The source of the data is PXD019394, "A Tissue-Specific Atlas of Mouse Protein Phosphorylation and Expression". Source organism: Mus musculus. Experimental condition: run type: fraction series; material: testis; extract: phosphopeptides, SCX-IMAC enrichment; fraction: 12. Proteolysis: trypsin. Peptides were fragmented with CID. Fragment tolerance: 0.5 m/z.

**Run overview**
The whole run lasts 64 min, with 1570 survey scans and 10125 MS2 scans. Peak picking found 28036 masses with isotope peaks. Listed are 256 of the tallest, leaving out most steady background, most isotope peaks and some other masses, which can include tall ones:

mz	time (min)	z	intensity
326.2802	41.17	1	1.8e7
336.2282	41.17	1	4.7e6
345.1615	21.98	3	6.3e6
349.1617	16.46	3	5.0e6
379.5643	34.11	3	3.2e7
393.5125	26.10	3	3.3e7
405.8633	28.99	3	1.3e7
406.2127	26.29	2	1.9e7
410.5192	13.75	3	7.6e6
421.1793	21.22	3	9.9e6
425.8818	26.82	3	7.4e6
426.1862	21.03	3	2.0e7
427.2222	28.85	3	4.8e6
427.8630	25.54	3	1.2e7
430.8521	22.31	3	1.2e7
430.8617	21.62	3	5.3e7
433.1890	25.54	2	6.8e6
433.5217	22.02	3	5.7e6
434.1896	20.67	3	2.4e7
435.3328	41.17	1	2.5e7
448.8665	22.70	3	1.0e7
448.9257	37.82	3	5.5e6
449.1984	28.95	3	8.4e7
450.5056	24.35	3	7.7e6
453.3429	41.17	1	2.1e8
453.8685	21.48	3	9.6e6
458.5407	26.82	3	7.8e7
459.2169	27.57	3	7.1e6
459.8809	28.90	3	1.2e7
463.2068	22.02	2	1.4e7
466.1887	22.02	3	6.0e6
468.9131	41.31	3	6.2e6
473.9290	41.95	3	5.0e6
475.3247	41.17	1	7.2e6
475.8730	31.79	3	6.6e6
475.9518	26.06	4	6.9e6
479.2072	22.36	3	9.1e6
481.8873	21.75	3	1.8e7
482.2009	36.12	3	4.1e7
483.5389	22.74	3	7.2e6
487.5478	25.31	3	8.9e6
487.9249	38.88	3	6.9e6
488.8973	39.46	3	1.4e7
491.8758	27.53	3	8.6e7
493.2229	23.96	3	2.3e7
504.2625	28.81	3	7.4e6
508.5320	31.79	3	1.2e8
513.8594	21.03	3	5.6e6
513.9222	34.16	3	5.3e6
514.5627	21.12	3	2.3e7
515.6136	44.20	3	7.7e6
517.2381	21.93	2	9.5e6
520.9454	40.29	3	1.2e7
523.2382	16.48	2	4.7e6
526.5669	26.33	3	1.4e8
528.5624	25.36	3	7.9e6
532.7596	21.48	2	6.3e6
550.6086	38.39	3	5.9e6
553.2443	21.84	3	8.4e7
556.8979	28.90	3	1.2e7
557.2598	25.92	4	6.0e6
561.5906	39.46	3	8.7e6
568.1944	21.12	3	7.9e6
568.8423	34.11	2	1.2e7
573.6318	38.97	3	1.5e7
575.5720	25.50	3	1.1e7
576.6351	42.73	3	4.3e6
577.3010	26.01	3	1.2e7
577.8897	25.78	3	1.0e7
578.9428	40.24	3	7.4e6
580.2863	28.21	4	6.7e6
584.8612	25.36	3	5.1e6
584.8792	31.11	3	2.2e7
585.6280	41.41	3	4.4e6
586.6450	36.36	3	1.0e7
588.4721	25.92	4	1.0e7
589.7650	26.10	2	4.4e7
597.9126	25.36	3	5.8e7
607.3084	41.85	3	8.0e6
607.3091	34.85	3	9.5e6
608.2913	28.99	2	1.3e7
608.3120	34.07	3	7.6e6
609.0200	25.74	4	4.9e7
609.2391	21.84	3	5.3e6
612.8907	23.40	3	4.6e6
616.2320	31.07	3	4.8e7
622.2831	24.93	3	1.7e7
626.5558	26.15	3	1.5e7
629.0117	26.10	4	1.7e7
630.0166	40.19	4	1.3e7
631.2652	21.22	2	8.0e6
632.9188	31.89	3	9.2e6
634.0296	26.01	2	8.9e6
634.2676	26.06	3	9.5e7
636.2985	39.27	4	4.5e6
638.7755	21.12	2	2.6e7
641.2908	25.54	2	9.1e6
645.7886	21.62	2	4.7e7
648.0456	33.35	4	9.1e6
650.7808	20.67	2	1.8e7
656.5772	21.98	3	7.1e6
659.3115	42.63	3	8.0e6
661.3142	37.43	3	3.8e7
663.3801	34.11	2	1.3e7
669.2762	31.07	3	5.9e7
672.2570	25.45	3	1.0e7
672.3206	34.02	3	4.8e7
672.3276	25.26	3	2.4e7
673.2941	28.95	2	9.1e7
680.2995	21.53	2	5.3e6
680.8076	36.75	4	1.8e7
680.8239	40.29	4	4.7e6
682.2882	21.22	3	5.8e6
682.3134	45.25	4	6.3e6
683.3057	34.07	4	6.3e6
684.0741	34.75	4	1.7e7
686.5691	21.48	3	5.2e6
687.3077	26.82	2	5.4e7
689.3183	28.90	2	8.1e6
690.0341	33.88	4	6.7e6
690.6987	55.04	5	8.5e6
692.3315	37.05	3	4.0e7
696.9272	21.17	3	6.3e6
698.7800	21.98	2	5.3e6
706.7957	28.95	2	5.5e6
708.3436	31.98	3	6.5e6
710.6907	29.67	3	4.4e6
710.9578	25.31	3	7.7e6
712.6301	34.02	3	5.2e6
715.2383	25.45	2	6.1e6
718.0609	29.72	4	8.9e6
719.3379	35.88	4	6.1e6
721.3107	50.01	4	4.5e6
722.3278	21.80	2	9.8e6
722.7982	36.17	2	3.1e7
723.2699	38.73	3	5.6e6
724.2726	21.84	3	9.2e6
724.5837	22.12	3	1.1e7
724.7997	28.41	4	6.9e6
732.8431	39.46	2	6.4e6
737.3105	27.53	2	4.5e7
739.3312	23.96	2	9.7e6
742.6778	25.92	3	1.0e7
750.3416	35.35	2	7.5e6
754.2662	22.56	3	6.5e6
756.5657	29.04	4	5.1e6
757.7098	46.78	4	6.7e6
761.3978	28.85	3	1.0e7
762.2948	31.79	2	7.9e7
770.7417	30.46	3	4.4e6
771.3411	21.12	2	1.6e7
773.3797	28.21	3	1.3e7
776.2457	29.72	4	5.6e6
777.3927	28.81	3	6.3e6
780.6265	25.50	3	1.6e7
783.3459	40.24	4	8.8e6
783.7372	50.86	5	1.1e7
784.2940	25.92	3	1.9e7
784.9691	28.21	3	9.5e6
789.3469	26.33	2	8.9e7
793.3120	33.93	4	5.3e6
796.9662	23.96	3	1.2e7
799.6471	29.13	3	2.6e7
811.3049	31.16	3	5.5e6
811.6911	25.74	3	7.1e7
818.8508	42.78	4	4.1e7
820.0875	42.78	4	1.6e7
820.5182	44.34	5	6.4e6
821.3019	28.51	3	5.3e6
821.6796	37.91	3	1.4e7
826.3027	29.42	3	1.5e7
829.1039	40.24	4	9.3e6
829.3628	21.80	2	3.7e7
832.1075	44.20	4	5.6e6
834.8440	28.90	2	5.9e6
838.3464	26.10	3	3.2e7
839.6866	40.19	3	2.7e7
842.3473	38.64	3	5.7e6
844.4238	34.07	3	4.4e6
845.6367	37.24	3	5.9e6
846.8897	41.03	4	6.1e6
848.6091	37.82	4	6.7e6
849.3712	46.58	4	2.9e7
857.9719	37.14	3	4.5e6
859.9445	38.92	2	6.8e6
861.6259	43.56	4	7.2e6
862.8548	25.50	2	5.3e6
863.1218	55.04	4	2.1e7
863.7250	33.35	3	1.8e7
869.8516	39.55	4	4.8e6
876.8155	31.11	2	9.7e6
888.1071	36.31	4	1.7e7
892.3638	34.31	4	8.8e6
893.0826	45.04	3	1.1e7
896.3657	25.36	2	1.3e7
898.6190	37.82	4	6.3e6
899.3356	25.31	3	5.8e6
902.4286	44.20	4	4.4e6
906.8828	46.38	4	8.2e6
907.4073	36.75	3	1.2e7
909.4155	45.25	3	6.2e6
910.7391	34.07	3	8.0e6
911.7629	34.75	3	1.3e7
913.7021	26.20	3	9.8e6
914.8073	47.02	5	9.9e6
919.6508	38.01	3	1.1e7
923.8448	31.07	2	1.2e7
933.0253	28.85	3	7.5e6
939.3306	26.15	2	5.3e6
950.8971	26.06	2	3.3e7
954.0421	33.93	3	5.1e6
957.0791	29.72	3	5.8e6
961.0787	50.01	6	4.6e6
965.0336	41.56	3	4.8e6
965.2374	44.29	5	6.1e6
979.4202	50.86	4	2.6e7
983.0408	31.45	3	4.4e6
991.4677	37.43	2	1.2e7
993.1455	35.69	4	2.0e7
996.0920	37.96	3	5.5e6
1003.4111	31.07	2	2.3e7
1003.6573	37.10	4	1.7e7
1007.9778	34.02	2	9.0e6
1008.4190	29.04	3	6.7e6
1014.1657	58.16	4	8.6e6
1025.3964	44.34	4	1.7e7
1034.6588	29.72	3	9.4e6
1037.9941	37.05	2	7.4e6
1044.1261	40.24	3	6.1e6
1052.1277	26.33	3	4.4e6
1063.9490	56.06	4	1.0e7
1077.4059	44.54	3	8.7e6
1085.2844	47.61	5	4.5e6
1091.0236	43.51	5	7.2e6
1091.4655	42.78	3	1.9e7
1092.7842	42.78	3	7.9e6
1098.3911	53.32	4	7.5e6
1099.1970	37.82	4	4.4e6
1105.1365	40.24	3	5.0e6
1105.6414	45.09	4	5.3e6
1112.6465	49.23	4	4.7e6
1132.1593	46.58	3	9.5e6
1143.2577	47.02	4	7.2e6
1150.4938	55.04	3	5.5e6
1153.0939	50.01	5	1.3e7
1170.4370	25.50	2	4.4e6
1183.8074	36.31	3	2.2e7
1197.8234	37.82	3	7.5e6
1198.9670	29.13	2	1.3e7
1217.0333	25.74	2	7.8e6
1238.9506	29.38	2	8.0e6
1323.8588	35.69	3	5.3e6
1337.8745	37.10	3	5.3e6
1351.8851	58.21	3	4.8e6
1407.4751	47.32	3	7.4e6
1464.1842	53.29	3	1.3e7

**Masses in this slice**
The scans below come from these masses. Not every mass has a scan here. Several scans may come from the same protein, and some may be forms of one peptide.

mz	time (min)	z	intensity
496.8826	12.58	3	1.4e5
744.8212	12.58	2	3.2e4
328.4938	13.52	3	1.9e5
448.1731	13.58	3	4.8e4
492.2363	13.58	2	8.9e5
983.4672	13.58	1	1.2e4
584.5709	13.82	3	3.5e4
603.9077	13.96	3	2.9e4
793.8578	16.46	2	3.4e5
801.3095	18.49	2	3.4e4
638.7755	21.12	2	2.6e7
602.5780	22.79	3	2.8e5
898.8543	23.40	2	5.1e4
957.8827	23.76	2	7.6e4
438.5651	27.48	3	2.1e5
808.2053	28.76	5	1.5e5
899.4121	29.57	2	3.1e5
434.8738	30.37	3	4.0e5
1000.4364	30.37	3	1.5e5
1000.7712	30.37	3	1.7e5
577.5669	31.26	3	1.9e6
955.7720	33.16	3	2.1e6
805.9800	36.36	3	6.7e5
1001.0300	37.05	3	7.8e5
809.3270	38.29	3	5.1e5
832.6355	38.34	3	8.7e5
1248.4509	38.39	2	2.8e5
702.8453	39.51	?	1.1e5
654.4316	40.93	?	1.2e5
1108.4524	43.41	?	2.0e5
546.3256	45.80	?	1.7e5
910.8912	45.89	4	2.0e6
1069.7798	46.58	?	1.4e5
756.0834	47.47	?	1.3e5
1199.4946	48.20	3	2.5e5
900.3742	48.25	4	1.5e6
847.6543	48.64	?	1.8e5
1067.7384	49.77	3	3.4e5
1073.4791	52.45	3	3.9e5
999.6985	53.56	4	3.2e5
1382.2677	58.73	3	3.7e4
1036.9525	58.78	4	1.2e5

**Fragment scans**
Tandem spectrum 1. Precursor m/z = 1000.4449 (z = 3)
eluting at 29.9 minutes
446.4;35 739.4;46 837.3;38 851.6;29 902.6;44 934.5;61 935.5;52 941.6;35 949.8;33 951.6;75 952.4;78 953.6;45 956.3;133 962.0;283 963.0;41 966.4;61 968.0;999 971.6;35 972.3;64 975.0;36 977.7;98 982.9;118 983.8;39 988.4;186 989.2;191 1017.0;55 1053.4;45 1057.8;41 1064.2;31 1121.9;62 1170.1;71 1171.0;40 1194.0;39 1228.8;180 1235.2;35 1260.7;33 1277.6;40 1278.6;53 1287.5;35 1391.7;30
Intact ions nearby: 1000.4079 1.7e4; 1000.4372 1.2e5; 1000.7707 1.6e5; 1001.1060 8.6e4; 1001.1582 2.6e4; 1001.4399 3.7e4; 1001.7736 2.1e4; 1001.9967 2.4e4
Peak identities: 446.4: y4, 837.3: y7, 1170.1: y21²⁺, 972.3: b9, 975.0: b18²⁺, 1194.0: b22²⁺, 739.4: y7-H3PO4, 1228.8: b23-H3PO4²⁺, 968.0: parent-H3PO4³⁺
Candidate: LSQNSMHSSPASSNYQQTTISHS(+79.97)PSSR, probability 65%; else LSQNSMHSSPASSNYQQTTIS(+79.97)HSPSSR, probability 10%; else LSQNSMHSSPASSNYQQTTISHSPS(+79.97)SR, probability 5%; else LSQNSMHSSPASSNYQQTTISHSPSS(+79.97)R, probability 5%
Localization is not certain.
Source protein: Nipped-B-like protein (Nipbl, Q6KCD5)

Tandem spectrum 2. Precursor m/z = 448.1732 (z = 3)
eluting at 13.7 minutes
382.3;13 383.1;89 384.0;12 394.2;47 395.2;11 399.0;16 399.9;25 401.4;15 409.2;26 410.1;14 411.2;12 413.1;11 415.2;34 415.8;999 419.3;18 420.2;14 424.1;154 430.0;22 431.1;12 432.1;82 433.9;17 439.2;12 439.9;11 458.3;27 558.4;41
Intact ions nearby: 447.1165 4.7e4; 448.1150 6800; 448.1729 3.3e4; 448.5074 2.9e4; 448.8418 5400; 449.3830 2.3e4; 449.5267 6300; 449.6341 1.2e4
Peak identities: none made
Candidate: not identified

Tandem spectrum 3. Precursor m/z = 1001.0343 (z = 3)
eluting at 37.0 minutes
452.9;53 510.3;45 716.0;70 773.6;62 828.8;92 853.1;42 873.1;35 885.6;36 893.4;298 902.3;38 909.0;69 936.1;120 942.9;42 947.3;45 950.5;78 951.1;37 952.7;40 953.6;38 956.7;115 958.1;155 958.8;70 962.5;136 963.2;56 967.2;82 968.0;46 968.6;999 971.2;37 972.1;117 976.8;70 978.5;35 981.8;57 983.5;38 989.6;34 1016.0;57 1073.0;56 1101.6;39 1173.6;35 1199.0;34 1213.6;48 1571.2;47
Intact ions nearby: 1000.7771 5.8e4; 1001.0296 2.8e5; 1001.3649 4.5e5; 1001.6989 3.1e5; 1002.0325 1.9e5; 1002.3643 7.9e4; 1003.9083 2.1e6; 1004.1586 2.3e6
Peak identities: 452.9: y7²⁺, 716.0: y11²⁺, 773.6: y12²⁺, 958.1: y15²⁺, 1016.0: y16²⁺, 1173.6: y19²⁺, 971.2: b9, 828.8: y13-H2O²⁺, 853.1: y14-H3PO4²⁺, 967.2: y16-H3PO4²⁺, 1101.6: b11-H3PO4, 942.9: b17-H3PO4²⁺, 968.6: parent-H3PO4³⁺
Candidate: S(+79.97)GSNDDSDIDIQEDDES(+79.97)DSELEDRR, probability 35%; else SGS(+79.97)NDDSDIDIQEDDES(+79.97)DSELEDRR, probability 30%; else SGSNDDS(+79.97)DIDIQEDDES(+79.97)DSELEDRR, probability 10%
Localization is not certain.
Source protein: Clusterin-associated protein 1 (Cluap1, Q8R3P7), if the peptide is right

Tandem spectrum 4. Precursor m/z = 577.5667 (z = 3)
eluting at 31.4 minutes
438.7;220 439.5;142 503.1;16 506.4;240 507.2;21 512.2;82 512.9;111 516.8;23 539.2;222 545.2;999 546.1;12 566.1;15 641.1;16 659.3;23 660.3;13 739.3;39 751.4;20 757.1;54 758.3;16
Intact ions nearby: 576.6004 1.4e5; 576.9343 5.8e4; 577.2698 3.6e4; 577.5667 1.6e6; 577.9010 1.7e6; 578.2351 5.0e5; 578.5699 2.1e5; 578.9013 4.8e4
Peak identities: 438.7: y7²⁺, 739.3: y12-H3PO4²⁺, 757.1: b6-H3PO4, 545.2: parent-H3PO4³⁺, 758.3: b6-H3PO4 iso1
Candidate: RNYS(+79.97)SS(+79.97)PPC(+57.02)HLPR, probability 40%; else RNYS(+79.97)S(+79.97)SPPC(+57.02)HLPR, probability 10%; else RNYSS(+79.97)S(+79.97)PPC(+57.02)HLPR, probability 5%
Localization is not certain.
Source protein: Transcriptional repressor NF-X1 (Nfx1, B1AY10), if the peptide is right

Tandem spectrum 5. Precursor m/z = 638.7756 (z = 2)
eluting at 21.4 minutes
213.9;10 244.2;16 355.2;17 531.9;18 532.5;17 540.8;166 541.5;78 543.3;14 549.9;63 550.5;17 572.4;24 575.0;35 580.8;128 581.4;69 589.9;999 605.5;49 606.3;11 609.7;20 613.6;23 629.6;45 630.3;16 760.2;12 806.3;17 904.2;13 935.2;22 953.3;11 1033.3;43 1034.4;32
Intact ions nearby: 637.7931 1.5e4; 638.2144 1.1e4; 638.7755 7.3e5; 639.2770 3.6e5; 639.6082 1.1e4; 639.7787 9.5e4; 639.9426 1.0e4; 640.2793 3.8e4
Peak identities: 1033.3: b8, 606.3: b5-H3PO4, 806.3: b7-H3PO4, 935.2: b8-H3PO4, 589.9: parent-H3PO4²⁺, 629.6: parent-H2O²⁺, 1034.4: b8 iso1
Candidate: RGS(+79.97)RS(+79.97)SIEPK, probability 55%; else RGS(+79.97)RSS(+79.97)IEPK, probability 20%; else RGSRS(+79.97)S(+79.97)IEPK, probability 15%
Localization is not certain.
Source protein: Serine/arginine repetitive matrix protein 2 (Srrm2, Q8BTI8)

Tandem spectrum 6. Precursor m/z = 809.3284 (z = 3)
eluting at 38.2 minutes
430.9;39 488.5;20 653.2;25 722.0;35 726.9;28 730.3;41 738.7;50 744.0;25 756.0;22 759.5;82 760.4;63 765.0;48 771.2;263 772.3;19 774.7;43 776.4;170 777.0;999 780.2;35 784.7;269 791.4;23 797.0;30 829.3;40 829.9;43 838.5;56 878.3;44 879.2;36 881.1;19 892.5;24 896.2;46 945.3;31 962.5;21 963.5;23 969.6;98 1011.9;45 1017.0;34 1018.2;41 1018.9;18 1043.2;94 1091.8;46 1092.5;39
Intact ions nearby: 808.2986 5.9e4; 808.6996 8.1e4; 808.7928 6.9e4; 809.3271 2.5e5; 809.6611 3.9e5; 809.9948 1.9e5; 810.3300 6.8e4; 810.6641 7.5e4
Peak identities: 771.2: y18³⁺, 653.2: b5, 838.5: y14-H3PO4²⁺, 969.6: y16-H3PO4²⁺, 1043.2: y17-H3PO4²⁺, 777.0: parent-H3PO4³⁺
Candidate: DKFFDEEES(+79.97)EDDDRDVVTR, probability 75%; else DKFFDEEESEDDDRDVVT(+79.97)R, probability 15%
Localization is not certain.
Source protein: Outer dynein arm-docking complex subunit 3 (ODAD3, Q8BSN3)

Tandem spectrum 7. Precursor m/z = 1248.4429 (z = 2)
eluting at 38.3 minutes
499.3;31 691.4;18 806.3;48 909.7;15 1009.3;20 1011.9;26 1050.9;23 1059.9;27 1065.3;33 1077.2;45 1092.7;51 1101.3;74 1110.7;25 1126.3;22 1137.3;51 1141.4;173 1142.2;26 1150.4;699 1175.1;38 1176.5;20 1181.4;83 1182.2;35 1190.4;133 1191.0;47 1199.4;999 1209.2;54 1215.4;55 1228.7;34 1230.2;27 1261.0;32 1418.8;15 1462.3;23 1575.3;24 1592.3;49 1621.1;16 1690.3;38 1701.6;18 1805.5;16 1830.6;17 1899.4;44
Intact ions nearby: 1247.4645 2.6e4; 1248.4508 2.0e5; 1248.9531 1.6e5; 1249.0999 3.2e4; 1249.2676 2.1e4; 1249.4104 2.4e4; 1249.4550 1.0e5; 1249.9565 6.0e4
Peak identities: 691.4: y6, 806.3: y7, 1137.3: y10, 499.3: b4, 1077.2: b8, 1575.3: b12, 1690.3: b13, 1805.5: b14, 1899.4: y16-H3PO4, 1592.3: b13-H3PO4, 1126.3: b19-H3PO4²⁺, 1199.4: parent-H3PO4²⁺
Candidate: KRVDS(+79.97)ES(+79.97)DS(+79.97)DSEDDINSVMK, probability 55%; else KRVDS(+79.97)ES(+79.97)DSDS(+79.97)EDDINSVMK, probability 30%; else KRVDS(+79.97)ESDS(+79.97)DS(+79.97)EDDINSVMK, probability 10%
Localization is not certain.
Source protein: Nipped-B-like protein (Nipbl, Q6KCD5)

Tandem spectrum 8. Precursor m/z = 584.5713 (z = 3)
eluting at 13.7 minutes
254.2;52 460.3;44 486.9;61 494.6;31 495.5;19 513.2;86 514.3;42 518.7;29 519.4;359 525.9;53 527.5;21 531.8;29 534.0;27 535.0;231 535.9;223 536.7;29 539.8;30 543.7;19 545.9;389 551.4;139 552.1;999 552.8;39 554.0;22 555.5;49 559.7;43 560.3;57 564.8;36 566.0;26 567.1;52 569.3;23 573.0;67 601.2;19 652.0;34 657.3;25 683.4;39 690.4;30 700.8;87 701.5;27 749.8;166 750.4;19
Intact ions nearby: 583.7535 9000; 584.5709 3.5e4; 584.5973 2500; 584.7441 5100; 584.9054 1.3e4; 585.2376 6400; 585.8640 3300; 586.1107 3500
Peak identities: none made
Candidate: not identified

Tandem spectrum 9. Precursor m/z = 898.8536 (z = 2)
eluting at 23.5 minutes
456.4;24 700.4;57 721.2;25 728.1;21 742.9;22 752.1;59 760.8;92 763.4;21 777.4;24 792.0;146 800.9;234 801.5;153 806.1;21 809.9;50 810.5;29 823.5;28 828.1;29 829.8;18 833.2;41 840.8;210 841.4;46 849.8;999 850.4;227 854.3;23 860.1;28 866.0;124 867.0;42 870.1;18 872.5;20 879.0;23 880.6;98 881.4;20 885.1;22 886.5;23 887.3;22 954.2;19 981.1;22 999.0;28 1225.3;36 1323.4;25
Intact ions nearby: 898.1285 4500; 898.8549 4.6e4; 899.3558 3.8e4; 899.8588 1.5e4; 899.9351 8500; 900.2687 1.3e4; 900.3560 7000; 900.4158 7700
Peak identities: 700.4: y6, 742.9: y12²⁺, 763.4: b6, 1323.4: b10, 1225.3: b10-H3PO4, 849.8: parent-H3PO4²⁺
Candidate: RRS(+79.97)PSVS(+79.97)S(+79.97)PEPTEK, probability 35%; else RRS(+79.97)PS(+79.97)VSS(+79.97)PEPTEK, probability 20%; else RRSPS(+79.97)VS(+79.97)S(+79.97)PEPTEK, probability 5%
Localization is not certain.
Source protein: Serine/arginine repetitive matrix protein 2 (Srrm2, Q8BTI8), if the peptide is right

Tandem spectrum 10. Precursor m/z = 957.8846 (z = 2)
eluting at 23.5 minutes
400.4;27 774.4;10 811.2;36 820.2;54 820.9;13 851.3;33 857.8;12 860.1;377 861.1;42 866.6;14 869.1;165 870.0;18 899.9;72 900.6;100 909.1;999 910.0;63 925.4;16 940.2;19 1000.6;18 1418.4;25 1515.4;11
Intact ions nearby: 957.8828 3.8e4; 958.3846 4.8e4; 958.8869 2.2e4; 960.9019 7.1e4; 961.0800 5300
Peak identities: 400.4: y3, 774.4: y6, 909.1: parent-H3PO4²⁺
Candidate: LSRS(+79.97)GS(+79.97)S(+79.97)PEMKDKPR, probability 30%; else LS(+79.97)RS(+79.97)GSS(+79.97)PEMKDKPR, probability 15%; else LS(+79.97)RSGS(+79.97)S(+79.97)PEMKDKPR, probability 10%
Localization is not certain.
Source protein: Serine/arginine repetitive matrix protein 2 (Srrm2, Q8BTI8), if the peptide is right

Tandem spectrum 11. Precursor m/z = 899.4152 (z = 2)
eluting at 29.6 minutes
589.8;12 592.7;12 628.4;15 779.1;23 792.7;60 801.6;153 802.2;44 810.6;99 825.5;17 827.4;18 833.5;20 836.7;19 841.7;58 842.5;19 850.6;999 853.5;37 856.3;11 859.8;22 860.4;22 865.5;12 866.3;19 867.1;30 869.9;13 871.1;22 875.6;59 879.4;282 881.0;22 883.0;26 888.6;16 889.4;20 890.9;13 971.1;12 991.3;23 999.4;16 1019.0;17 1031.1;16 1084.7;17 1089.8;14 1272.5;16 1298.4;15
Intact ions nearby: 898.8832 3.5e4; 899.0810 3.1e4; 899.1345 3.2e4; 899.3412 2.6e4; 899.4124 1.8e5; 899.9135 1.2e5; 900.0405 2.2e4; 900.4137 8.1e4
Peak identities: 853.5: y8, 850.6: parent-H3PO4²⁺
Candidate: RRS(+79.97)S(+79.97)GLQPQGAPEVR, probability 60%
Source protein: Kinesin family member 13B (Kif13b, A0A286YCV9), if the peptide is right

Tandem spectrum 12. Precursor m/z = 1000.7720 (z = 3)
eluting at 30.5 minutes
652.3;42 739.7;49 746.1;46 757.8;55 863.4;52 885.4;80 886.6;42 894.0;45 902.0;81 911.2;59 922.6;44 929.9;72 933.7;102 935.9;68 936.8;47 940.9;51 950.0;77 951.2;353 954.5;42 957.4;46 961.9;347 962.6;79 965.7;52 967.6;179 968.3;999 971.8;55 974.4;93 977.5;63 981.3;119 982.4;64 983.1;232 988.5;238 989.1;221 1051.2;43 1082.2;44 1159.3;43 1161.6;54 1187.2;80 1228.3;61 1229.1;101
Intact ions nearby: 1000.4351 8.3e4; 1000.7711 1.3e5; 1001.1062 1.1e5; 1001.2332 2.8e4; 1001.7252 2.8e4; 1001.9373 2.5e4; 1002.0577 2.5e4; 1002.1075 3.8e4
Peak identities: 757.8: y7, 971.8: y9, 739.7: y7-H2O
Candidate: LSQNSMHSS(+79.97)PASSNYQQTTISHSPSSR via the M+1 peak, probability 30%; else LSQNSMHSSPASSNYQQTTISHS(+79.97)PSSR via the M+1 peak, probability 25%; else LSQNSMHSSPASSNYQQTTISHSPS(+79.97)SR via the M+1 peak, probability 5%; else LSQNSMHSSPASSNYQQTTISHSPSS(+79.97)R via the M+1 peak, probability 5%
Localization is not certain.
Source protein: Nipped-B-like protein (Nipbl, Q6KCD5), if the peptide is right

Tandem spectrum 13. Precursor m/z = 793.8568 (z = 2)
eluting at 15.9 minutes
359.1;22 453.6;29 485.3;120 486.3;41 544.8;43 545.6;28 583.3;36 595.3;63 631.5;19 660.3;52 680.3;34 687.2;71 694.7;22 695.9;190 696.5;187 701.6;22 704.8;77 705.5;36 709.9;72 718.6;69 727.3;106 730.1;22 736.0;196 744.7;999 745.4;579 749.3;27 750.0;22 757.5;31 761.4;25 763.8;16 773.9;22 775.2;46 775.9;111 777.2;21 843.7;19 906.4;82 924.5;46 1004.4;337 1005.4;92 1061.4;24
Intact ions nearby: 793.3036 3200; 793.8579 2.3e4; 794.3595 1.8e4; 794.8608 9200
Peak identities: 359.1: y3, 1004.4: y8, 583.3: b5, 680.3: b6, 777.2: b7, 1061.4: b9, 906.4: y8-H3PO4, 485.3: b5-H3PO4, 749.3: a7, 744.7: parent-H3PO4²⁺, 486.3: b5-H3PO4 iso1, 1005.4: y8 iso1
Candidate: VKS(+79.97)STPPRQS(+79.97)PSR, probability 40%; else VKSST(+79.97)PPRQS(+79.97)PSR, probability 35%; else VKSS(+79.97)TPPRQS(+79.97)PSR, probability 15%
Localization is not certain.
Source protein: Serine/arginine repetitive matrix protein 2 (Srrm2, Q8BTI8)

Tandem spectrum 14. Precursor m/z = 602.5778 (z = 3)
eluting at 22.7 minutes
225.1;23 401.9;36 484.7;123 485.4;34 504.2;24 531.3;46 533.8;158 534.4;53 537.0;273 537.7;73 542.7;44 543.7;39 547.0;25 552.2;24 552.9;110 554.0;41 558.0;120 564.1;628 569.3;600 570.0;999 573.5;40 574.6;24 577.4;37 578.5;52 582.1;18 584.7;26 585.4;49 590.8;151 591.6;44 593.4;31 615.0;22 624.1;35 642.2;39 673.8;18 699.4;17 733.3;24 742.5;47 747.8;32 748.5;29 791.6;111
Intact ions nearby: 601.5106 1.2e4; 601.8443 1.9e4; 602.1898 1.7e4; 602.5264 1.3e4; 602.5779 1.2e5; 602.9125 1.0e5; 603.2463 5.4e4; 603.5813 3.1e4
Peak identities: 533.8: y9²⁺, 577.4: y10²⁺, 747.8: y13²⁺, 791.6: y14²⁺, 225.1: b2, 484.7: y9-H3PO4²⁺, 742.5: y14-H3PO4²⁺, 642.2: b7-H3PO4, 624.1: b12-H3PO4²⁺, 570.0: parent-H3PO4³⁺
Candidate: SHSS(+79.97)SSSPS(+79.97)PSRVTSR, probability 35%; else SHS(+79.97)SSSSPS(+79.97)PSRVTSR, probability 15%; else SHSSS(+79.97)SSPS(+79.97)PSRVTSR, probability 10%; else SHSSSSS(+79.97)PS(+79.97)PSRVTSR, probability 10%
Localization is not certain.
Source protein: Serine/arginine repetitive matrix protein 2 (Srrm2, Q8BTI8), if the peptide is right

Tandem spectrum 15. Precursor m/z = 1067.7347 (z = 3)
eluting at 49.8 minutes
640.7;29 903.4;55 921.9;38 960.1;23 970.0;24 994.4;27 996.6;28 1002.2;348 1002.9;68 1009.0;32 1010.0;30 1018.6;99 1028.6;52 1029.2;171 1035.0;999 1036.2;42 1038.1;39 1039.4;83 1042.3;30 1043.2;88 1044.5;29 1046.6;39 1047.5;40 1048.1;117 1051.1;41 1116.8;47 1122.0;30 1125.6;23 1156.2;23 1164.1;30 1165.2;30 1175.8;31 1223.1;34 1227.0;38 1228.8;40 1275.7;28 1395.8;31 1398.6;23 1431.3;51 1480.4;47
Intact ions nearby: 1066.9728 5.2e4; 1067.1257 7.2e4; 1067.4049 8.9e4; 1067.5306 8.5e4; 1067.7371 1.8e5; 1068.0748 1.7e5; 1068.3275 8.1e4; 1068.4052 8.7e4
Peak identities: 903.4: y14²⁺, 1398.6: y22²⁺, 1395.8: b11, 1002.2: y16-H3PO4²⁺, 1043.2: y16-NH3²⁺, 1431.3: y23-H3PO4²⁺, 970.0: b16-H3PO4²⁺, 1018.6: b16²⁺ or b24³⁺, 1035.0: parent-H3PO4³⁺
Candidate: IKYFGFDDLS(+79.97)ES(+79.97)EDDDDDDC(+57.02)QVERK via the M+1 peak, probability 70%; else IKYFGFDDLS(+79.97)ES(+79.97)EDDDDDDC(+57.02)Q(+0.98)VERK, probability 5%
Deamidation and a 13C precursor both add about 1 Da.
Source protein: Wings apart-like protein homolog (Wapl, Q65Z40), if the peptide is right

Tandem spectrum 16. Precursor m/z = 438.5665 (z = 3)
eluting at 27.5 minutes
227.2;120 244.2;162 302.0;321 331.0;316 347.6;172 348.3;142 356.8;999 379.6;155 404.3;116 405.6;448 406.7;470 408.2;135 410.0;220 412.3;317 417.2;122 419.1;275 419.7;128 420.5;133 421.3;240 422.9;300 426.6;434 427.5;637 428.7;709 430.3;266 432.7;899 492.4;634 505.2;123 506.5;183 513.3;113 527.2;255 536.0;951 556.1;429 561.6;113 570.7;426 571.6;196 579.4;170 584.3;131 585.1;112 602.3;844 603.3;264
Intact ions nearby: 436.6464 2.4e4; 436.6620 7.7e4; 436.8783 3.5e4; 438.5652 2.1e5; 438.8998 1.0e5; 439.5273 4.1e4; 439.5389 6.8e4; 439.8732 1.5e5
Peak identities: 505.2: y4, 602.3: y5, 302.0: y5²⁺, 379.6: y6²⁺, 492.4: y8²⁺, 536.0: y9²⁺, 331.0: b3, 556.1: b5, 356.8: b6²⁺, 405.6: b7²⁺, 570.7: b10²⁺, 244.2: b2 or y2-H2O, 432.7: parent-H2O³⁺, 603.3: y5 iso1
Candidate: SRSPQRPGWSR, probability 99%
Source protein: Serine/arginine repetitive matrix protein 2 (Srrm2, Q8BTI8)

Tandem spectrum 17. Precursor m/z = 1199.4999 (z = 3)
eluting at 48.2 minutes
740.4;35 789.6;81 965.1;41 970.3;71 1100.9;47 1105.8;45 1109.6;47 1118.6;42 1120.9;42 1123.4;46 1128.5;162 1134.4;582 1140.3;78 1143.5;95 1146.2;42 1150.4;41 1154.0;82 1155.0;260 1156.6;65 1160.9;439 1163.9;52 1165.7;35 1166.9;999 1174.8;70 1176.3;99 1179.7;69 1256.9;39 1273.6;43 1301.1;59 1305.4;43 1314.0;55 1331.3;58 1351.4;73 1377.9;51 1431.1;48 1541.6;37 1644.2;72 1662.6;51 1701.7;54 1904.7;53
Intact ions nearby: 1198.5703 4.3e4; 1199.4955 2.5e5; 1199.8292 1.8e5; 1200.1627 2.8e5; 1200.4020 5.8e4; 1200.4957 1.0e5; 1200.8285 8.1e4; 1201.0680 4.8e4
Peak identities: 1176.3: y10, 789.6: y14²⁺, 1314.0: y23²⁺, 1701.7: y29²⁺, 970.3: b8, 1331.3: b11, 1904.7: b16, 1351.4: b24²⁺, 1273.6: y11-NH3, 1662.6: b30-H3PO4²⁺, 1154.0: b20²⁺ or y30³⁺, 1166.9: parent-H3PO4³⁺
Candidate: HGS(+79.97)SRS(+79.97)VVDMDLEDTDDGDDNAPLFYQPGKR, probability 30%; else HGSS(+79.97)RS(+79.97)VVDMDLEDTDDGDDNAPLFYQPGKR, probability 30%; else HGS(+79.97)S(+79.97)RSVVDMDLEDTDDGDDNAPLFYQPGKR, probability 25%
Localization is not certain.
Source protein: E3 ubiquitin-protein ligase UBR5 (Ubr5, Q80TP3), if the peptide is right

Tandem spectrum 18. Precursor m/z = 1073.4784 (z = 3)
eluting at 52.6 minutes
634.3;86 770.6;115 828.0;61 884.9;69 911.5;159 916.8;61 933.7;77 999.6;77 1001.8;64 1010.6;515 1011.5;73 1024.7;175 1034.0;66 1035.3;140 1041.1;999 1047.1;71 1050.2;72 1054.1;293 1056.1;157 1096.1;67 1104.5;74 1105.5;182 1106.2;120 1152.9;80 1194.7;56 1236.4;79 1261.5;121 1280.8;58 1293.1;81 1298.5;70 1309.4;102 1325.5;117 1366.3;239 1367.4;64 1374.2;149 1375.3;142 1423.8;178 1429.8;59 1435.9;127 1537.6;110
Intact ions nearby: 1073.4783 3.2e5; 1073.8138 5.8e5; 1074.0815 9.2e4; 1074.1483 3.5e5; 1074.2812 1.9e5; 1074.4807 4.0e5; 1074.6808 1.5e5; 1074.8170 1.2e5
Peak identities: 634.3: y5, 911.5: y7, 1010.6: y8, 1374.2: y22²⁺, 1194.7: b10, 770.6: b13²⁺, 1236.4: b20²⁺, 1293.1: b21²⁺, 1429.8: y23-H2O²⁺, 999.6: b17-H3PO4²⁺, 1056.1: b18-H3PO4²⁺, 1096.1: b18-H2O²⁺, 1325.5: y21²⁺ or y22-H3PO4²⁺, 1041.1: parent-H3PO4³⁺, 1011.5: y8 iso1
Candidate: TKLEPEPHFDDMVTC(+57.02)S(+79.97)QIVYNFNPEK, probability 65%; else TKLEPEPHFDDMVT(+79.97)C(+57.02)SQIVYNFNPEK, probability 25%
Localization is not certain.
Source protein: Probable helicase senataxin (Setx, A2AKX3)

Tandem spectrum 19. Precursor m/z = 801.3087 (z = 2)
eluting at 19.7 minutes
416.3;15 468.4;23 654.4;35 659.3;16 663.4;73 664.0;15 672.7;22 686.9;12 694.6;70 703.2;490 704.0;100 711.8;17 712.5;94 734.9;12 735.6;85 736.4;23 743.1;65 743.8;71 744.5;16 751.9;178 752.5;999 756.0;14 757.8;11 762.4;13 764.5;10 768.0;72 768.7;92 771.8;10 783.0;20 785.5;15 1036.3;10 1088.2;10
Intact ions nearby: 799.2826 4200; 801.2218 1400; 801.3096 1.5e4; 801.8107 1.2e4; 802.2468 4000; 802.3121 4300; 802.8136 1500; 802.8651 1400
Peak identities: none made
Candidate: no confident match

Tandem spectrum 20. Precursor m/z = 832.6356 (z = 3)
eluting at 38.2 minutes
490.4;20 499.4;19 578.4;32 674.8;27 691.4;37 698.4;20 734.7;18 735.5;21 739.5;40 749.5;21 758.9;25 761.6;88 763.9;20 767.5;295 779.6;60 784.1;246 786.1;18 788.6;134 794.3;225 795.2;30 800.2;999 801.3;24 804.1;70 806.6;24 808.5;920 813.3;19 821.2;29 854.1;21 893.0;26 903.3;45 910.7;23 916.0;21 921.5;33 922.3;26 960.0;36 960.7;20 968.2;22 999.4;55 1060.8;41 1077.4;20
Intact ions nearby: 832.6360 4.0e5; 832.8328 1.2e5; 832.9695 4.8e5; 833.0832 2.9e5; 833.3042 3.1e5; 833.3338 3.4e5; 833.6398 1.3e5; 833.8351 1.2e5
Peak identities: 578.4: y5, 691.4: y6, 806.6: y7, 921.5: y8, 916.0: y15²⁺, 999.4: y16²⁺, 499.4: b4, 1077.4: b8, 788.6: b12²⁺, 903.3: b14²⁺, 960.0: b15²⁺, 490.4: b8-H3PO4²⁺, 674.8: b11-H3PO4²⁺, 739.5: b12-H3PO4²⁺, 767.5: y13²⁺ or a6, 784.1: b19³⁺ or y19-H2O³⁺, 800.2: parent-H3PO4³⁺
Candidate: KRVDS(+79.97)ES(+79.97)DS(+79.97)DSEDDINSVMK, probability 30%; else KRVDS(+79.97)ES(+79.97)DSDS(+79.97)EDDINSVMK, probability 25%; else KRVDS(+79.97)ESDS(+79.97)DS(+79.97)EDDINSVMK, probability 20%; else KRVDSES(+79.97)DS(+79.97)DS(+79.97)EDDINSVMK, probability 15%
Localization is not certain.
Source protein: Nipped-B-like protein (Nipbl, Q6KCD5)

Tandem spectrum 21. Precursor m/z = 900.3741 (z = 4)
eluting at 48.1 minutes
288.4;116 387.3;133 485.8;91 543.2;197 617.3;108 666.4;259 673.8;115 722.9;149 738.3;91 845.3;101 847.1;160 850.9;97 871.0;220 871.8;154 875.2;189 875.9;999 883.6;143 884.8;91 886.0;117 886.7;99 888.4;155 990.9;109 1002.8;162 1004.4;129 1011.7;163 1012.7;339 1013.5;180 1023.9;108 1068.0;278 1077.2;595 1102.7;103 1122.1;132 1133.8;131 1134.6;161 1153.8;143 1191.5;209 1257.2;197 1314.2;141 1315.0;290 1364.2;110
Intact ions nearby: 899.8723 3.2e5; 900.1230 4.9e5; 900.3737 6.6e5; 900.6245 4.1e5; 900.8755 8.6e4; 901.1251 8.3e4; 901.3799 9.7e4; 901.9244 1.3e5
Peak identities: 847.1: y15²⁺, 1012.7: y18²⁺, 1077.2: y19²⁺, 1133.8: y20²⁺, 1191.5: y21²⁺, 1314.2: y23²⁺, 485.8: b8²⁺, 543.2: b9²⁺, 666.4: b11²⁺, 722.9: b12²⁺, 845.3: b14²⁺, 1068.0: y19-H2O²⁺, 387.3: b7-H3PO4²⁺, 617.3: b11-H3PO4²⁺, 673.8: b12-H3PO4²⁺, 738.3: b13-H3PO4²⁺, 1153.8: b20²⁺ or y30³⁺
Candidate: HGS(+79.97)S(+79.97)RSVVDMDLEDTDDGDDNAPLFYQPGKR via the M+2 peak, probability 30%; else HGS(+79.97)SRS(+79.97)VVDMDLEDTDDGDDNAPLFYQPGKR via the M+2 peak, probability 30%; else HGSS(+79.97)RS(+79.97)VVDMDLEDTDDGDDNAPLFYQPGKR via the M+2 peak, probability 30%
Localization is not certain.
Source protein: E3 ubiquitin-protein ligase UBR5 (Ubr5, Q80TP3)

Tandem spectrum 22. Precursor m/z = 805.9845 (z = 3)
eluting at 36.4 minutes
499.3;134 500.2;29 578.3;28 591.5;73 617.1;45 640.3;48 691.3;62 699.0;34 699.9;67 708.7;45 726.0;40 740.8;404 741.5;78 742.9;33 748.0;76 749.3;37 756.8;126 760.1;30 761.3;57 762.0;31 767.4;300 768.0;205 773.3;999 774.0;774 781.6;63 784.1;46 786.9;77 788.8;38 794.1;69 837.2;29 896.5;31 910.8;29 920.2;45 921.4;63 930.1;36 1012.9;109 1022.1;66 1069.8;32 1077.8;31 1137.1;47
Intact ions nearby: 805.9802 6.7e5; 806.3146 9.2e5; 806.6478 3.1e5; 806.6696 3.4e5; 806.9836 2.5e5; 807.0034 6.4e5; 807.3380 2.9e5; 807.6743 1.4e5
Peak identities: 578.3: y5, 691.3: y6, 921.4: y8, 768.0: y13²⁺, 640.3: b10²⁺, 1069.8: b18²⁺, 591.5: b10-H3PO4²⁺, 756.8: b13-H3PO4²⁺, 773.3: parent-H3PO4³⁺
Candidate: KRVDS(+79.97)ESDS(+79.97)DSEDDINSVMK, probability 35%; else KRVDSES(+79.97)DS(+79.97)DSEDDINSVMK, probability 25%; else KRVDS(+79.97)ES(+79.97)DSDSEDDINSVMK, probability 20%
Localization is not certain.
Source protein: Nipped-B-like protein (Nipbl, Q6KCD5), if the peptide is right

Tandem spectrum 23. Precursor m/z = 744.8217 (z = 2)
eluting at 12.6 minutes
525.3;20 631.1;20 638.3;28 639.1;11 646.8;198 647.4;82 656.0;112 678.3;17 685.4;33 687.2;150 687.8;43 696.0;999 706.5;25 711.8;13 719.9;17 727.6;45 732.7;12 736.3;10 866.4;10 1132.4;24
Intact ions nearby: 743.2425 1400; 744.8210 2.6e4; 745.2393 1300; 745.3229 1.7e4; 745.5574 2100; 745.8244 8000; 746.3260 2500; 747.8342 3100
Peak identities: 685.4: y5, 1132.4: y8, 687.8: y10²⁺, 525.3: b5-H3PO4, 706.5: b6-H3PO4, 696.0: parent-H3PO4²⁺
Candidate: NNKS(+79.97)VT(+79.97)PQRER, probability 99%
Source protein: Serine/arginine repetitive matrix protein 2 (Srrm2, Q8BTI8)

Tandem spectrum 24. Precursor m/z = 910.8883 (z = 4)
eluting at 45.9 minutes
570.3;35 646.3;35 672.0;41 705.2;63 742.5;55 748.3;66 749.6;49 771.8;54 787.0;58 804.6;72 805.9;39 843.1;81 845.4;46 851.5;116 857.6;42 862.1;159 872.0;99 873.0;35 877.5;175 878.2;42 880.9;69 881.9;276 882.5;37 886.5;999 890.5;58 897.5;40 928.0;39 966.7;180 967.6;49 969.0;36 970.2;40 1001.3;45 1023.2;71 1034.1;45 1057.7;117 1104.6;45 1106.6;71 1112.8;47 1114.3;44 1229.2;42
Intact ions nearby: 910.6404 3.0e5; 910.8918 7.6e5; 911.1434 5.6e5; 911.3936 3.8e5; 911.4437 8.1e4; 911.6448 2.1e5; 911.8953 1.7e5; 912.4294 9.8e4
Peak identities: 570.3: y5, 877.5: y8, 851.5: y15²⁺, 966.7: y17²⁺, 1023.2: y18²⁺, 1106.6: y19²⁺, 872.0: b7, 1001.3: b8, 1114.3: b9, 1057.7: y19-H3PO4²⁺, 646.3: b6-H3PO4, 886.5: parent-H3PO4⁴⁺, 873.0: b7 iso1
Candidate: RGTFS(+79.97)DQELDAQS(+79.97)LDDEDDSLQHAVHPALNR via the M+1 peak, probability 55%; else RGT(+79.97)FSDQELDAQS(+79.97)LDDEDDSLQHAVHPALNR via the M+1 peak, probability 20%; else RGTFS(+79.97)DQELDAQ(+0.98)S(+79.97)LDDEDDSLQHAVHPALNR, probability 10%
Source protein: SLAIN motif-containing protein 2 (Slain2, Q8CI08)

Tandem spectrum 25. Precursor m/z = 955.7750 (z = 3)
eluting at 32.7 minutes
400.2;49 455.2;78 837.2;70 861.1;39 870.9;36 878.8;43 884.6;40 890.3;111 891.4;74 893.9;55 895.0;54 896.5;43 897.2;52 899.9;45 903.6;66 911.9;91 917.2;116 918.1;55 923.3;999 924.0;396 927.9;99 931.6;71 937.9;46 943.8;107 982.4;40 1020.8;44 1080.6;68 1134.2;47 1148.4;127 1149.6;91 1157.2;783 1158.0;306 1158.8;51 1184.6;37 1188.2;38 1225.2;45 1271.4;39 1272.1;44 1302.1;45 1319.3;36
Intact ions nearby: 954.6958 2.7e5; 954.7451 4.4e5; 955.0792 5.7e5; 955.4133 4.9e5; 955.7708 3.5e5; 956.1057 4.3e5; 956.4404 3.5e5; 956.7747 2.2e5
Peak identities: 400.2: y3, 1148.4: y10, 1157.2: y21²⁺, 890.3: y25-H3PO4³⁺, 455.2: b5-H3PO4, 1134.2: b22-H3PO4²⁺, 1184.6: b23-H3PO4²⁺, 917.2: y25-NH3³⁺ or y25-H2O³⁺, 943.8: b18-H2O²⁺ or b18-NH3²⁺, 923.3: parent-H3PO4³⁺
Candidate: VKSGT(+79.97)PPRPGSVTNMQADEC(+57.02)TATPQR, probability 45%; else VKS(+79.97)GTPPRPGSVTNMQADEC(+57.02)TATPQR, probability 40%
Localization is not certain.
Source protein: Serine/arginine repetitive matrix protein 2 (Srrm2, Q8BTI8)

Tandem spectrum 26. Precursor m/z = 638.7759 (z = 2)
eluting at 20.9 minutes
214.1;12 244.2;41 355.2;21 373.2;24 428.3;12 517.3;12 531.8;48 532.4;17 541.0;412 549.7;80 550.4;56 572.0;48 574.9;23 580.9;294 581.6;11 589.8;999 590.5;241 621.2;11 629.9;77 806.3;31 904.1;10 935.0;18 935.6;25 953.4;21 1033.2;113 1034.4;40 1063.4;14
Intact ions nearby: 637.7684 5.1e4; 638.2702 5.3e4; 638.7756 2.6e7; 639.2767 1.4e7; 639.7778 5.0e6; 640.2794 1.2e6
Peak identities: 244.2: y2, 373.2: y3, 214.1: b2, 1033.2: b8, 355.2: y3-H2O, 806.3: b7-H3PO4, 589.8: parent-H3PO4²⁺, 629.9: parent-H2O²⁺, 1034.4: b8 iso1
Candidate: RGS(+79.97)RS(+79.97)SIEPK, probability 35%; else RGSRS(+79.97)S(+79.97)IEPK, probability 25%; else RGS(+79.97)RSS(+79.97)IEPK, probability 25%
Localization is not certain.
Source protein: Serine/arginine repetitive matrix protein 2 (Srrm2, Q8BTI8)

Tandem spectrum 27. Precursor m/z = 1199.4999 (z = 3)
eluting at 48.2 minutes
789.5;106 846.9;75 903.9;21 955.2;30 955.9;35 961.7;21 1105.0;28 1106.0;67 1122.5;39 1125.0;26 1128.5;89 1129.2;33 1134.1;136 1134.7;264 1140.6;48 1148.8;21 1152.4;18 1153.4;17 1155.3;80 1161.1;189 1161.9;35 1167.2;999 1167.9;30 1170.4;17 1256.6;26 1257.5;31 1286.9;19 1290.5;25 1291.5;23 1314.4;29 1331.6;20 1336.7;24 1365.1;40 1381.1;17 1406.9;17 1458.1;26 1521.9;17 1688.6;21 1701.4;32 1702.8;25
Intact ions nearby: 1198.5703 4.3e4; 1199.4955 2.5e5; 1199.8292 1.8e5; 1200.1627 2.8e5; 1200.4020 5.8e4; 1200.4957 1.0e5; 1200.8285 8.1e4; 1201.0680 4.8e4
Peak identities: 789.5: y14²⁺, 955.2: y17²⁺, 1256.6: y22²⁺, 1134.7: y29³⁺, 1331.6: b11, 1688.6: b14, 903.9: b16-H3PO4²⁺, 961.7: b17-H3PO4²⁺, 1105.0: b20-H3PO4²⁺, 1458.1: b26-H3PO4²⁺, 1702.8: b30-H2O²⁺, 1167.2: parent-H3PO4³⁺
Candidate: HGS(+79.97)SRS(+79.97)VVDMDLEDTDDGDDNAPLFYQPGKR, probability 30%; else HGSS(+79.97)RS(+79.97)VVDMDLEDTDDGDDNAPLFYQPGKR, probability 30%; else HGS(+79.97)S(+79.97)RSVVDMDLEDTDDGDDNAPLFYQPGKR, probability 25%
Localization is not certain.
Source protein: E3 ubiquitin-protein ligase UBR5 (Ubr5, Q80TP3)

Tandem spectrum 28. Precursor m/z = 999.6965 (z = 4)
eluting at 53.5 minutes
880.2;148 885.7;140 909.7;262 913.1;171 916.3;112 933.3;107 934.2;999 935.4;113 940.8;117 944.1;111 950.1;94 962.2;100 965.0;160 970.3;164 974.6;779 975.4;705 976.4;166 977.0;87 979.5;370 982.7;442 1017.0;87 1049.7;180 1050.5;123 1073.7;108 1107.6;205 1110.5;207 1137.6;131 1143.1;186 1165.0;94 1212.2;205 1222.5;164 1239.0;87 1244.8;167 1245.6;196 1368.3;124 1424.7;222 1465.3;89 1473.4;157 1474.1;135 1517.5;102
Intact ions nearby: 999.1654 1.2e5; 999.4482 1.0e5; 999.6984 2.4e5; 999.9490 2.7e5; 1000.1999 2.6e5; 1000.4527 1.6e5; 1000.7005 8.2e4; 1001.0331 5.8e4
Peak identities: 916.3: y17²⁺, 1107.6: y20²⁺, 1165.0: y21²⁺, 1222.5: y22²⁺, 982.7: y26³⁺, 1517.5: y27²⁺, 1049.7: b9, 1050.5: b9 iso1
Candidate: YKIYPLALSPIYEDDSS(+79.97)QEDVLSSEVS(+79.97)PGHHGSSK via the M+1 peak, probability 15%; else YKIYPLALSPIYEDDS(+79.97)SQEDVLSSEVS(+79.97)PGHHGSSK via the M+1 peak, probability 10%; else YKIYPLALSPIYEDDSSQEDVLS(+79.97)SEVS(+79.97)PGHHGSSK via the M+1 peak, probability 5%; else YKIYPLALSPIYEDDSSQEDVLSSEVS(+79.97)PGHHGSS(+79.97)K via the M+1 peak, probability 5%
Localization is not certain.
Source protein: Beta-gamma crystallin domain containing 3 (Crybg3, A0A338P6N4), if the peptide is right

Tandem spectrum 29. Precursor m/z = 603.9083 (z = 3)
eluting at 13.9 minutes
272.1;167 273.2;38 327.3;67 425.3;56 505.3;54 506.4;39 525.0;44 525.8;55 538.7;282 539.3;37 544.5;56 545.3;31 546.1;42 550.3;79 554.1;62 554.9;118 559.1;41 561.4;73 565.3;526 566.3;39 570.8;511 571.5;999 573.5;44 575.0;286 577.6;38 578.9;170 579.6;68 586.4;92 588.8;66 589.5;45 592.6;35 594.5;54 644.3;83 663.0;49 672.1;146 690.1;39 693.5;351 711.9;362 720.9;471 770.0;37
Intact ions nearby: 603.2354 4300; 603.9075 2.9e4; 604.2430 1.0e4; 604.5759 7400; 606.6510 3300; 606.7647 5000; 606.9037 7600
Peak identities: 272.1: y2, 693.5: y12²⁺, 575.0: y14³⁺, 570.8: b9²⁺, 644.3: y12-H3PO4²⁺, 327.3: b3-H3PO4, 565.3: b10-H3PO4²⁺, 720.9: b13-H3PO4²⁺, 571.5: parent-H3PO4³⁺
Candidate: SRT(+79.97)PSRQSC(+57.02)SGSS(+79.97)PR, probability 40%; else S(+79.97)RTPSRQSC(+57.02)SGSS(+79.97)PR, probability 30%
Localization is not certain.
Source protein: Serine/arginine repetitive matrix protein 2 (Srrm2, Q8BTI8), if the peptide is right

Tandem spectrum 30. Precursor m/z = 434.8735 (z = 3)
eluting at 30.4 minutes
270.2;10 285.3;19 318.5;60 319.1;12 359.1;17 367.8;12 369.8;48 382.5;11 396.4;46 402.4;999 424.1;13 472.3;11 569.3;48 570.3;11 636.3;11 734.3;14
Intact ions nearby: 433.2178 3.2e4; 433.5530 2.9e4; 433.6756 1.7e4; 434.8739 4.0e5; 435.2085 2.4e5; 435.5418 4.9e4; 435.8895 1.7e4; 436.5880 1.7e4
Peak identities: 569.3: y5, 636.3: b5-H3PO4, 318.5: b5-H3PO4²⁺, 402.4: parent-H3PO4³⁺, 570.3: y5 iso1
Candidate: S(+79.97)RSRS(+79.97)PLAIR, probability 45%; else SRS(+79.97)RS(+79.97)PLAIR, probability 35%; else S(+79.97)RS(+79.97)RSPLAIR, probability 5%
Localization is not certain.
Source protein: Serine/arginine repetitive matrix protein 2 (Srrm2, Q8BTI8)

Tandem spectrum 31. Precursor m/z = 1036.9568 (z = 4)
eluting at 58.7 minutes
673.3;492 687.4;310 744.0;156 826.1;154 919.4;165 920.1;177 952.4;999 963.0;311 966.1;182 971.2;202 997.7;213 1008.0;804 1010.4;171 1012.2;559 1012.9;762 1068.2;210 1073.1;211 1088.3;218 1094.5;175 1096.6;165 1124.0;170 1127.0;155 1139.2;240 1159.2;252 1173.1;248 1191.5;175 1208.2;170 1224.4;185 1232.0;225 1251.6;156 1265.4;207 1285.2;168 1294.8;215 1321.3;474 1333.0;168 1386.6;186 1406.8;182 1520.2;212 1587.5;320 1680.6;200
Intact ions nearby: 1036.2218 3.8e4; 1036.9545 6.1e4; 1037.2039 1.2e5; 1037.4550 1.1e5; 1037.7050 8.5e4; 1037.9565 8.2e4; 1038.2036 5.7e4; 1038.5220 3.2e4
Peak identities: 673.3: y6, 1173.1: y20²⁺, 1386.6: y24²⁺, 687.4: b12²⁺, 1587.5: b27²⁺, 1680.6: b29²⁺, 1124.0: y20-H3PO4²⁺, 1321.3: y23-H2O²⁺, 744.0: b13²⁺ or y19³⁺, 1094.5: b10-H2O or y28³⁺, 1265.4: y22²⁺ or y34-H3PO4³⁺, 1012.9: parent-H3PO4⁴⁺
Candidate: RPPGDVLETFNFLENADDS(+79.97)DEEENDMIEGIPEGKDK, probability 90%
Source protein: Striatin-3 (Strn3, Q9ERG2)

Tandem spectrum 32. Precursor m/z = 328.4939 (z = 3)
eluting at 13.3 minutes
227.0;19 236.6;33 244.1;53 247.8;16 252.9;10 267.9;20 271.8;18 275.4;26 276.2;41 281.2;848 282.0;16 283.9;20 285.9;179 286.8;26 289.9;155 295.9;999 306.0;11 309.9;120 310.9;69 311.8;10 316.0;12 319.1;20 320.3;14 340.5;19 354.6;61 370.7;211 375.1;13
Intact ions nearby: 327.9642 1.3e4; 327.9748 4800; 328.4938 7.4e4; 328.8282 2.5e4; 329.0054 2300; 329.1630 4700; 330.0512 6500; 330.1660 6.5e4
Peak identities: 276.2: y2, 236.6: y4²⁺, 370.7: y6²⁺, 244.1: b2, 354.6: b6²⁺, 295.9: parent-H3PO4³⁺
Candidate: SRTS(+79.97)PVTR, probability 90%; else SRT(+79.97)SPVTR, probability 10%
Localization is not certain.
Source protein: Serine/arginine repetitive matrix protein 2 (Srrm2, Q8BTI8)

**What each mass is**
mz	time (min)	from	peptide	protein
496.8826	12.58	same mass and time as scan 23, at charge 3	NNKS(+79.97)VT(+79.97)PQRER	Srrm2
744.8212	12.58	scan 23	NNKS(+79.97)VT(+79.97)PQRER	Srrm2
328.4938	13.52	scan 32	SRTS(+79.97)PVTR (site uncertain)	Srrm2
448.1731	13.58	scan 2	unassigned	-
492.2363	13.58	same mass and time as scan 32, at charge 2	SRTS(+79.97)PVTR (site uncertain)	Srrm2
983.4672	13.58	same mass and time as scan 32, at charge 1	SRTS(+79.97)PVTR (site uncertain)	Srrm2
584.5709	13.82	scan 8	unassigned	-
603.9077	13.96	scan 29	SRT(+79.97)PSRQSC(+57.02)SGSS(+79.97)PR (only a guess)	Srrm2, if the peptide is right
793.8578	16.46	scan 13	VKS(+79.97)STPPRQS(+79.97)PSR (site uncertain)	Srrm2
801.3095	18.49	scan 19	unassigned	-
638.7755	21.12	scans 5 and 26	RGS(+79.97)RS(+79.97)SIEPK (site uncertain)	Srrm2
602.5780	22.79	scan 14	SHSS(+79.97)SSSPS(+79.97)PSRVTSR (only a guess)	Srrm2, if the peptide is right
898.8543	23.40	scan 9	RRS(+79.97)PSVS(+79.97)S(+79.97)PEPTEK (only a guess)	Srrm2, if the peptide is right
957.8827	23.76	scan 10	LSRS(+79.97)GS(+79.97)S(+79.97)PEMKDKPR (only a guess)	Srrm2, if the peptide is right
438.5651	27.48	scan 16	SRSPQRPGWSR	Srrm2
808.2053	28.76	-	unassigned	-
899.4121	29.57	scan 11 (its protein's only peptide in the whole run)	RRS(+79.97)S(+79.97)GLQPQGAPEVR (uncertain)	Kif13b, if the peptide is right (rests on one peptide)
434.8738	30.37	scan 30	S(+79.97)RSRS(+79.97)PLAIR (site uncertain)	Srrm2
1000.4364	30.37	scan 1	LSQNSMHSSPASSNYQQTTISHS(+79.97)PSSR (site uncertain)	Nipbl
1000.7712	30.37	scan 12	LSQNSMHSS(+79.97)PASSNYQQTTISHSPSSR via the M+1 peak (only a guess)	Nipbl, if the peptide is right
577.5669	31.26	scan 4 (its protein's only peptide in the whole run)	RNYS(+79.97)SS(+79.97)PPC(+57.02)HLPR (only a guess)	Nfx1, if the peptide is right (rests on one peptide)
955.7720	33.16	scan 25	VKSGT(+79.97)PPRPGSVTNMQADEC(+57.02)TATPQR (site uncertain)	Srrm2
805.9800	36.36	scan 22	KRVDS(+79.97)ESDS(+79.97)DSEDDINSVMK (only a guess)	Nipbl, if the peptide is right
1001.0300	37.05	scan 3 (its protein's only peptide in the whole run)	S(+79.97)GSNDDSDIDIQEDDES(+79.97)DSELEDRR (only a guess)	Cluap1, if the peptide is right (rests on one peptide)
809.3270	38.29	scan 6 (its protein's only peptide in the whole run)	DKFFDEEES(+79.97)EDDDRDVVTR (site uncertain)	ODAD3 (rests on one peptide)
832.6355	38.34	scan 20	KRVDS(+79.97)ES(+79.97)DS(+79.97)DSEDDINSVMK (site uncertain)	Nipbl
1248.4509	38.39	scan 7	KRVDS(+79.97)ES(+79.97)DS(+79.97)DSEDDINSVMK (site uncertain)	Nipbl
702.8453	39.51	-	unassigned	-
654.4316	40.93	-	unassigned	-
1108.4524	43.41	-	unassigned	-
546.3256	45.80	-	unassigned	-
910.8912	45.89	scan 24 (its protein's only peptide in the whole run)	RGTFS(+79.97)DQELDAQS(+79.97)LDDEDDSLQHAVHPALNR via the M+1 peak (modification uncertain)	Slain2 (rests on one peptide)
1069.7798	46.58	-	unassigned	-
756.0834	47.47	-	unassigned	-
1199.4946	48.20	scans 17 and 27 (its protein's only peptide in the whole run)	HGS(+79.97)SRS(+79.97)VVDMDLEDTDDGDDNAPLFYQPGKR (site uncertain)	Ubr5 (rests on one peptide)
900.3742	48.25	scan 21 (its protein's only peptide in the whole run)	HGS(+79.97)S(+79.97)RSVVDMDLEDTDDGDDNAPLFYQPGKR via the M+2 peak (site uncertain)	Ubr5 (rests on one peptide)
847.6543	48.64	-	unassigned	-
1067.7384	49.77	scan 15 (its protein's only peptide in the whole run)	IKYFGFDDLS(+79.97)ES(+79.97)EDDDDDDC(+57.02)QVERK via the M+1 peak (uncertain)	Wapl, if the peptide is right (rests on one peptide)
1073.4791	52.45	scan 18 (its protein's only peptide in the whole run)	TKLEPEPHFDDMVTC(+57.02)S(+79.97)QIVYNFNPEK (site uncertain)	Setx (rests on one peptide)
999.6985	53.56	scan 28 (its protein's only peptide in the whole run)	YKIYPLALSPIYEDDSS(+79.97)QEDVLSSEVS(+79.97)PGHHGSSK via the M+1 peak (only a guess)	Crybg3, if the peptide is right (rests on one peptide)
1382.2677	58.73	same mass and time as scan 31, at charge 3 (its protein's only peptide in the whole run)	RPPGDVLETFNFLENADDS(+79.97)DEEENDMIEGIPEGKDK	Strn3 (rests on one peptide)
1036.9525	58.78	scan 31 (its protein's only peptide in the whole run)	RPPGDVLETFNFLENADDS(+79.97)DEEENDMIEGIPEGKDK	Strn3 (rests on one peptide)

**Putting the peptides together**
- Scans 1, 7 and 20: 2 peptides of Nipped-B-like protein (Nipbl, Q6KCD5). These scans cover residues 128-154 and 2499-2518 of its 2798 residues. Scans 12 and 22 may belong here too.
- Scans 5, 13, 16, 23, 25, 26, 30 and 32: 7 peptides of Serine/arginine repetitive matrix protein 2 (Srrm2, Q8BTI8). These scans cover residues 531-541, 819-844, 873-885, 1462-1472, 1626-1635, 1924-1931 and 1994-2003 of its 2703 residues. Scans 9, 10, 14 and 29 may belong here too.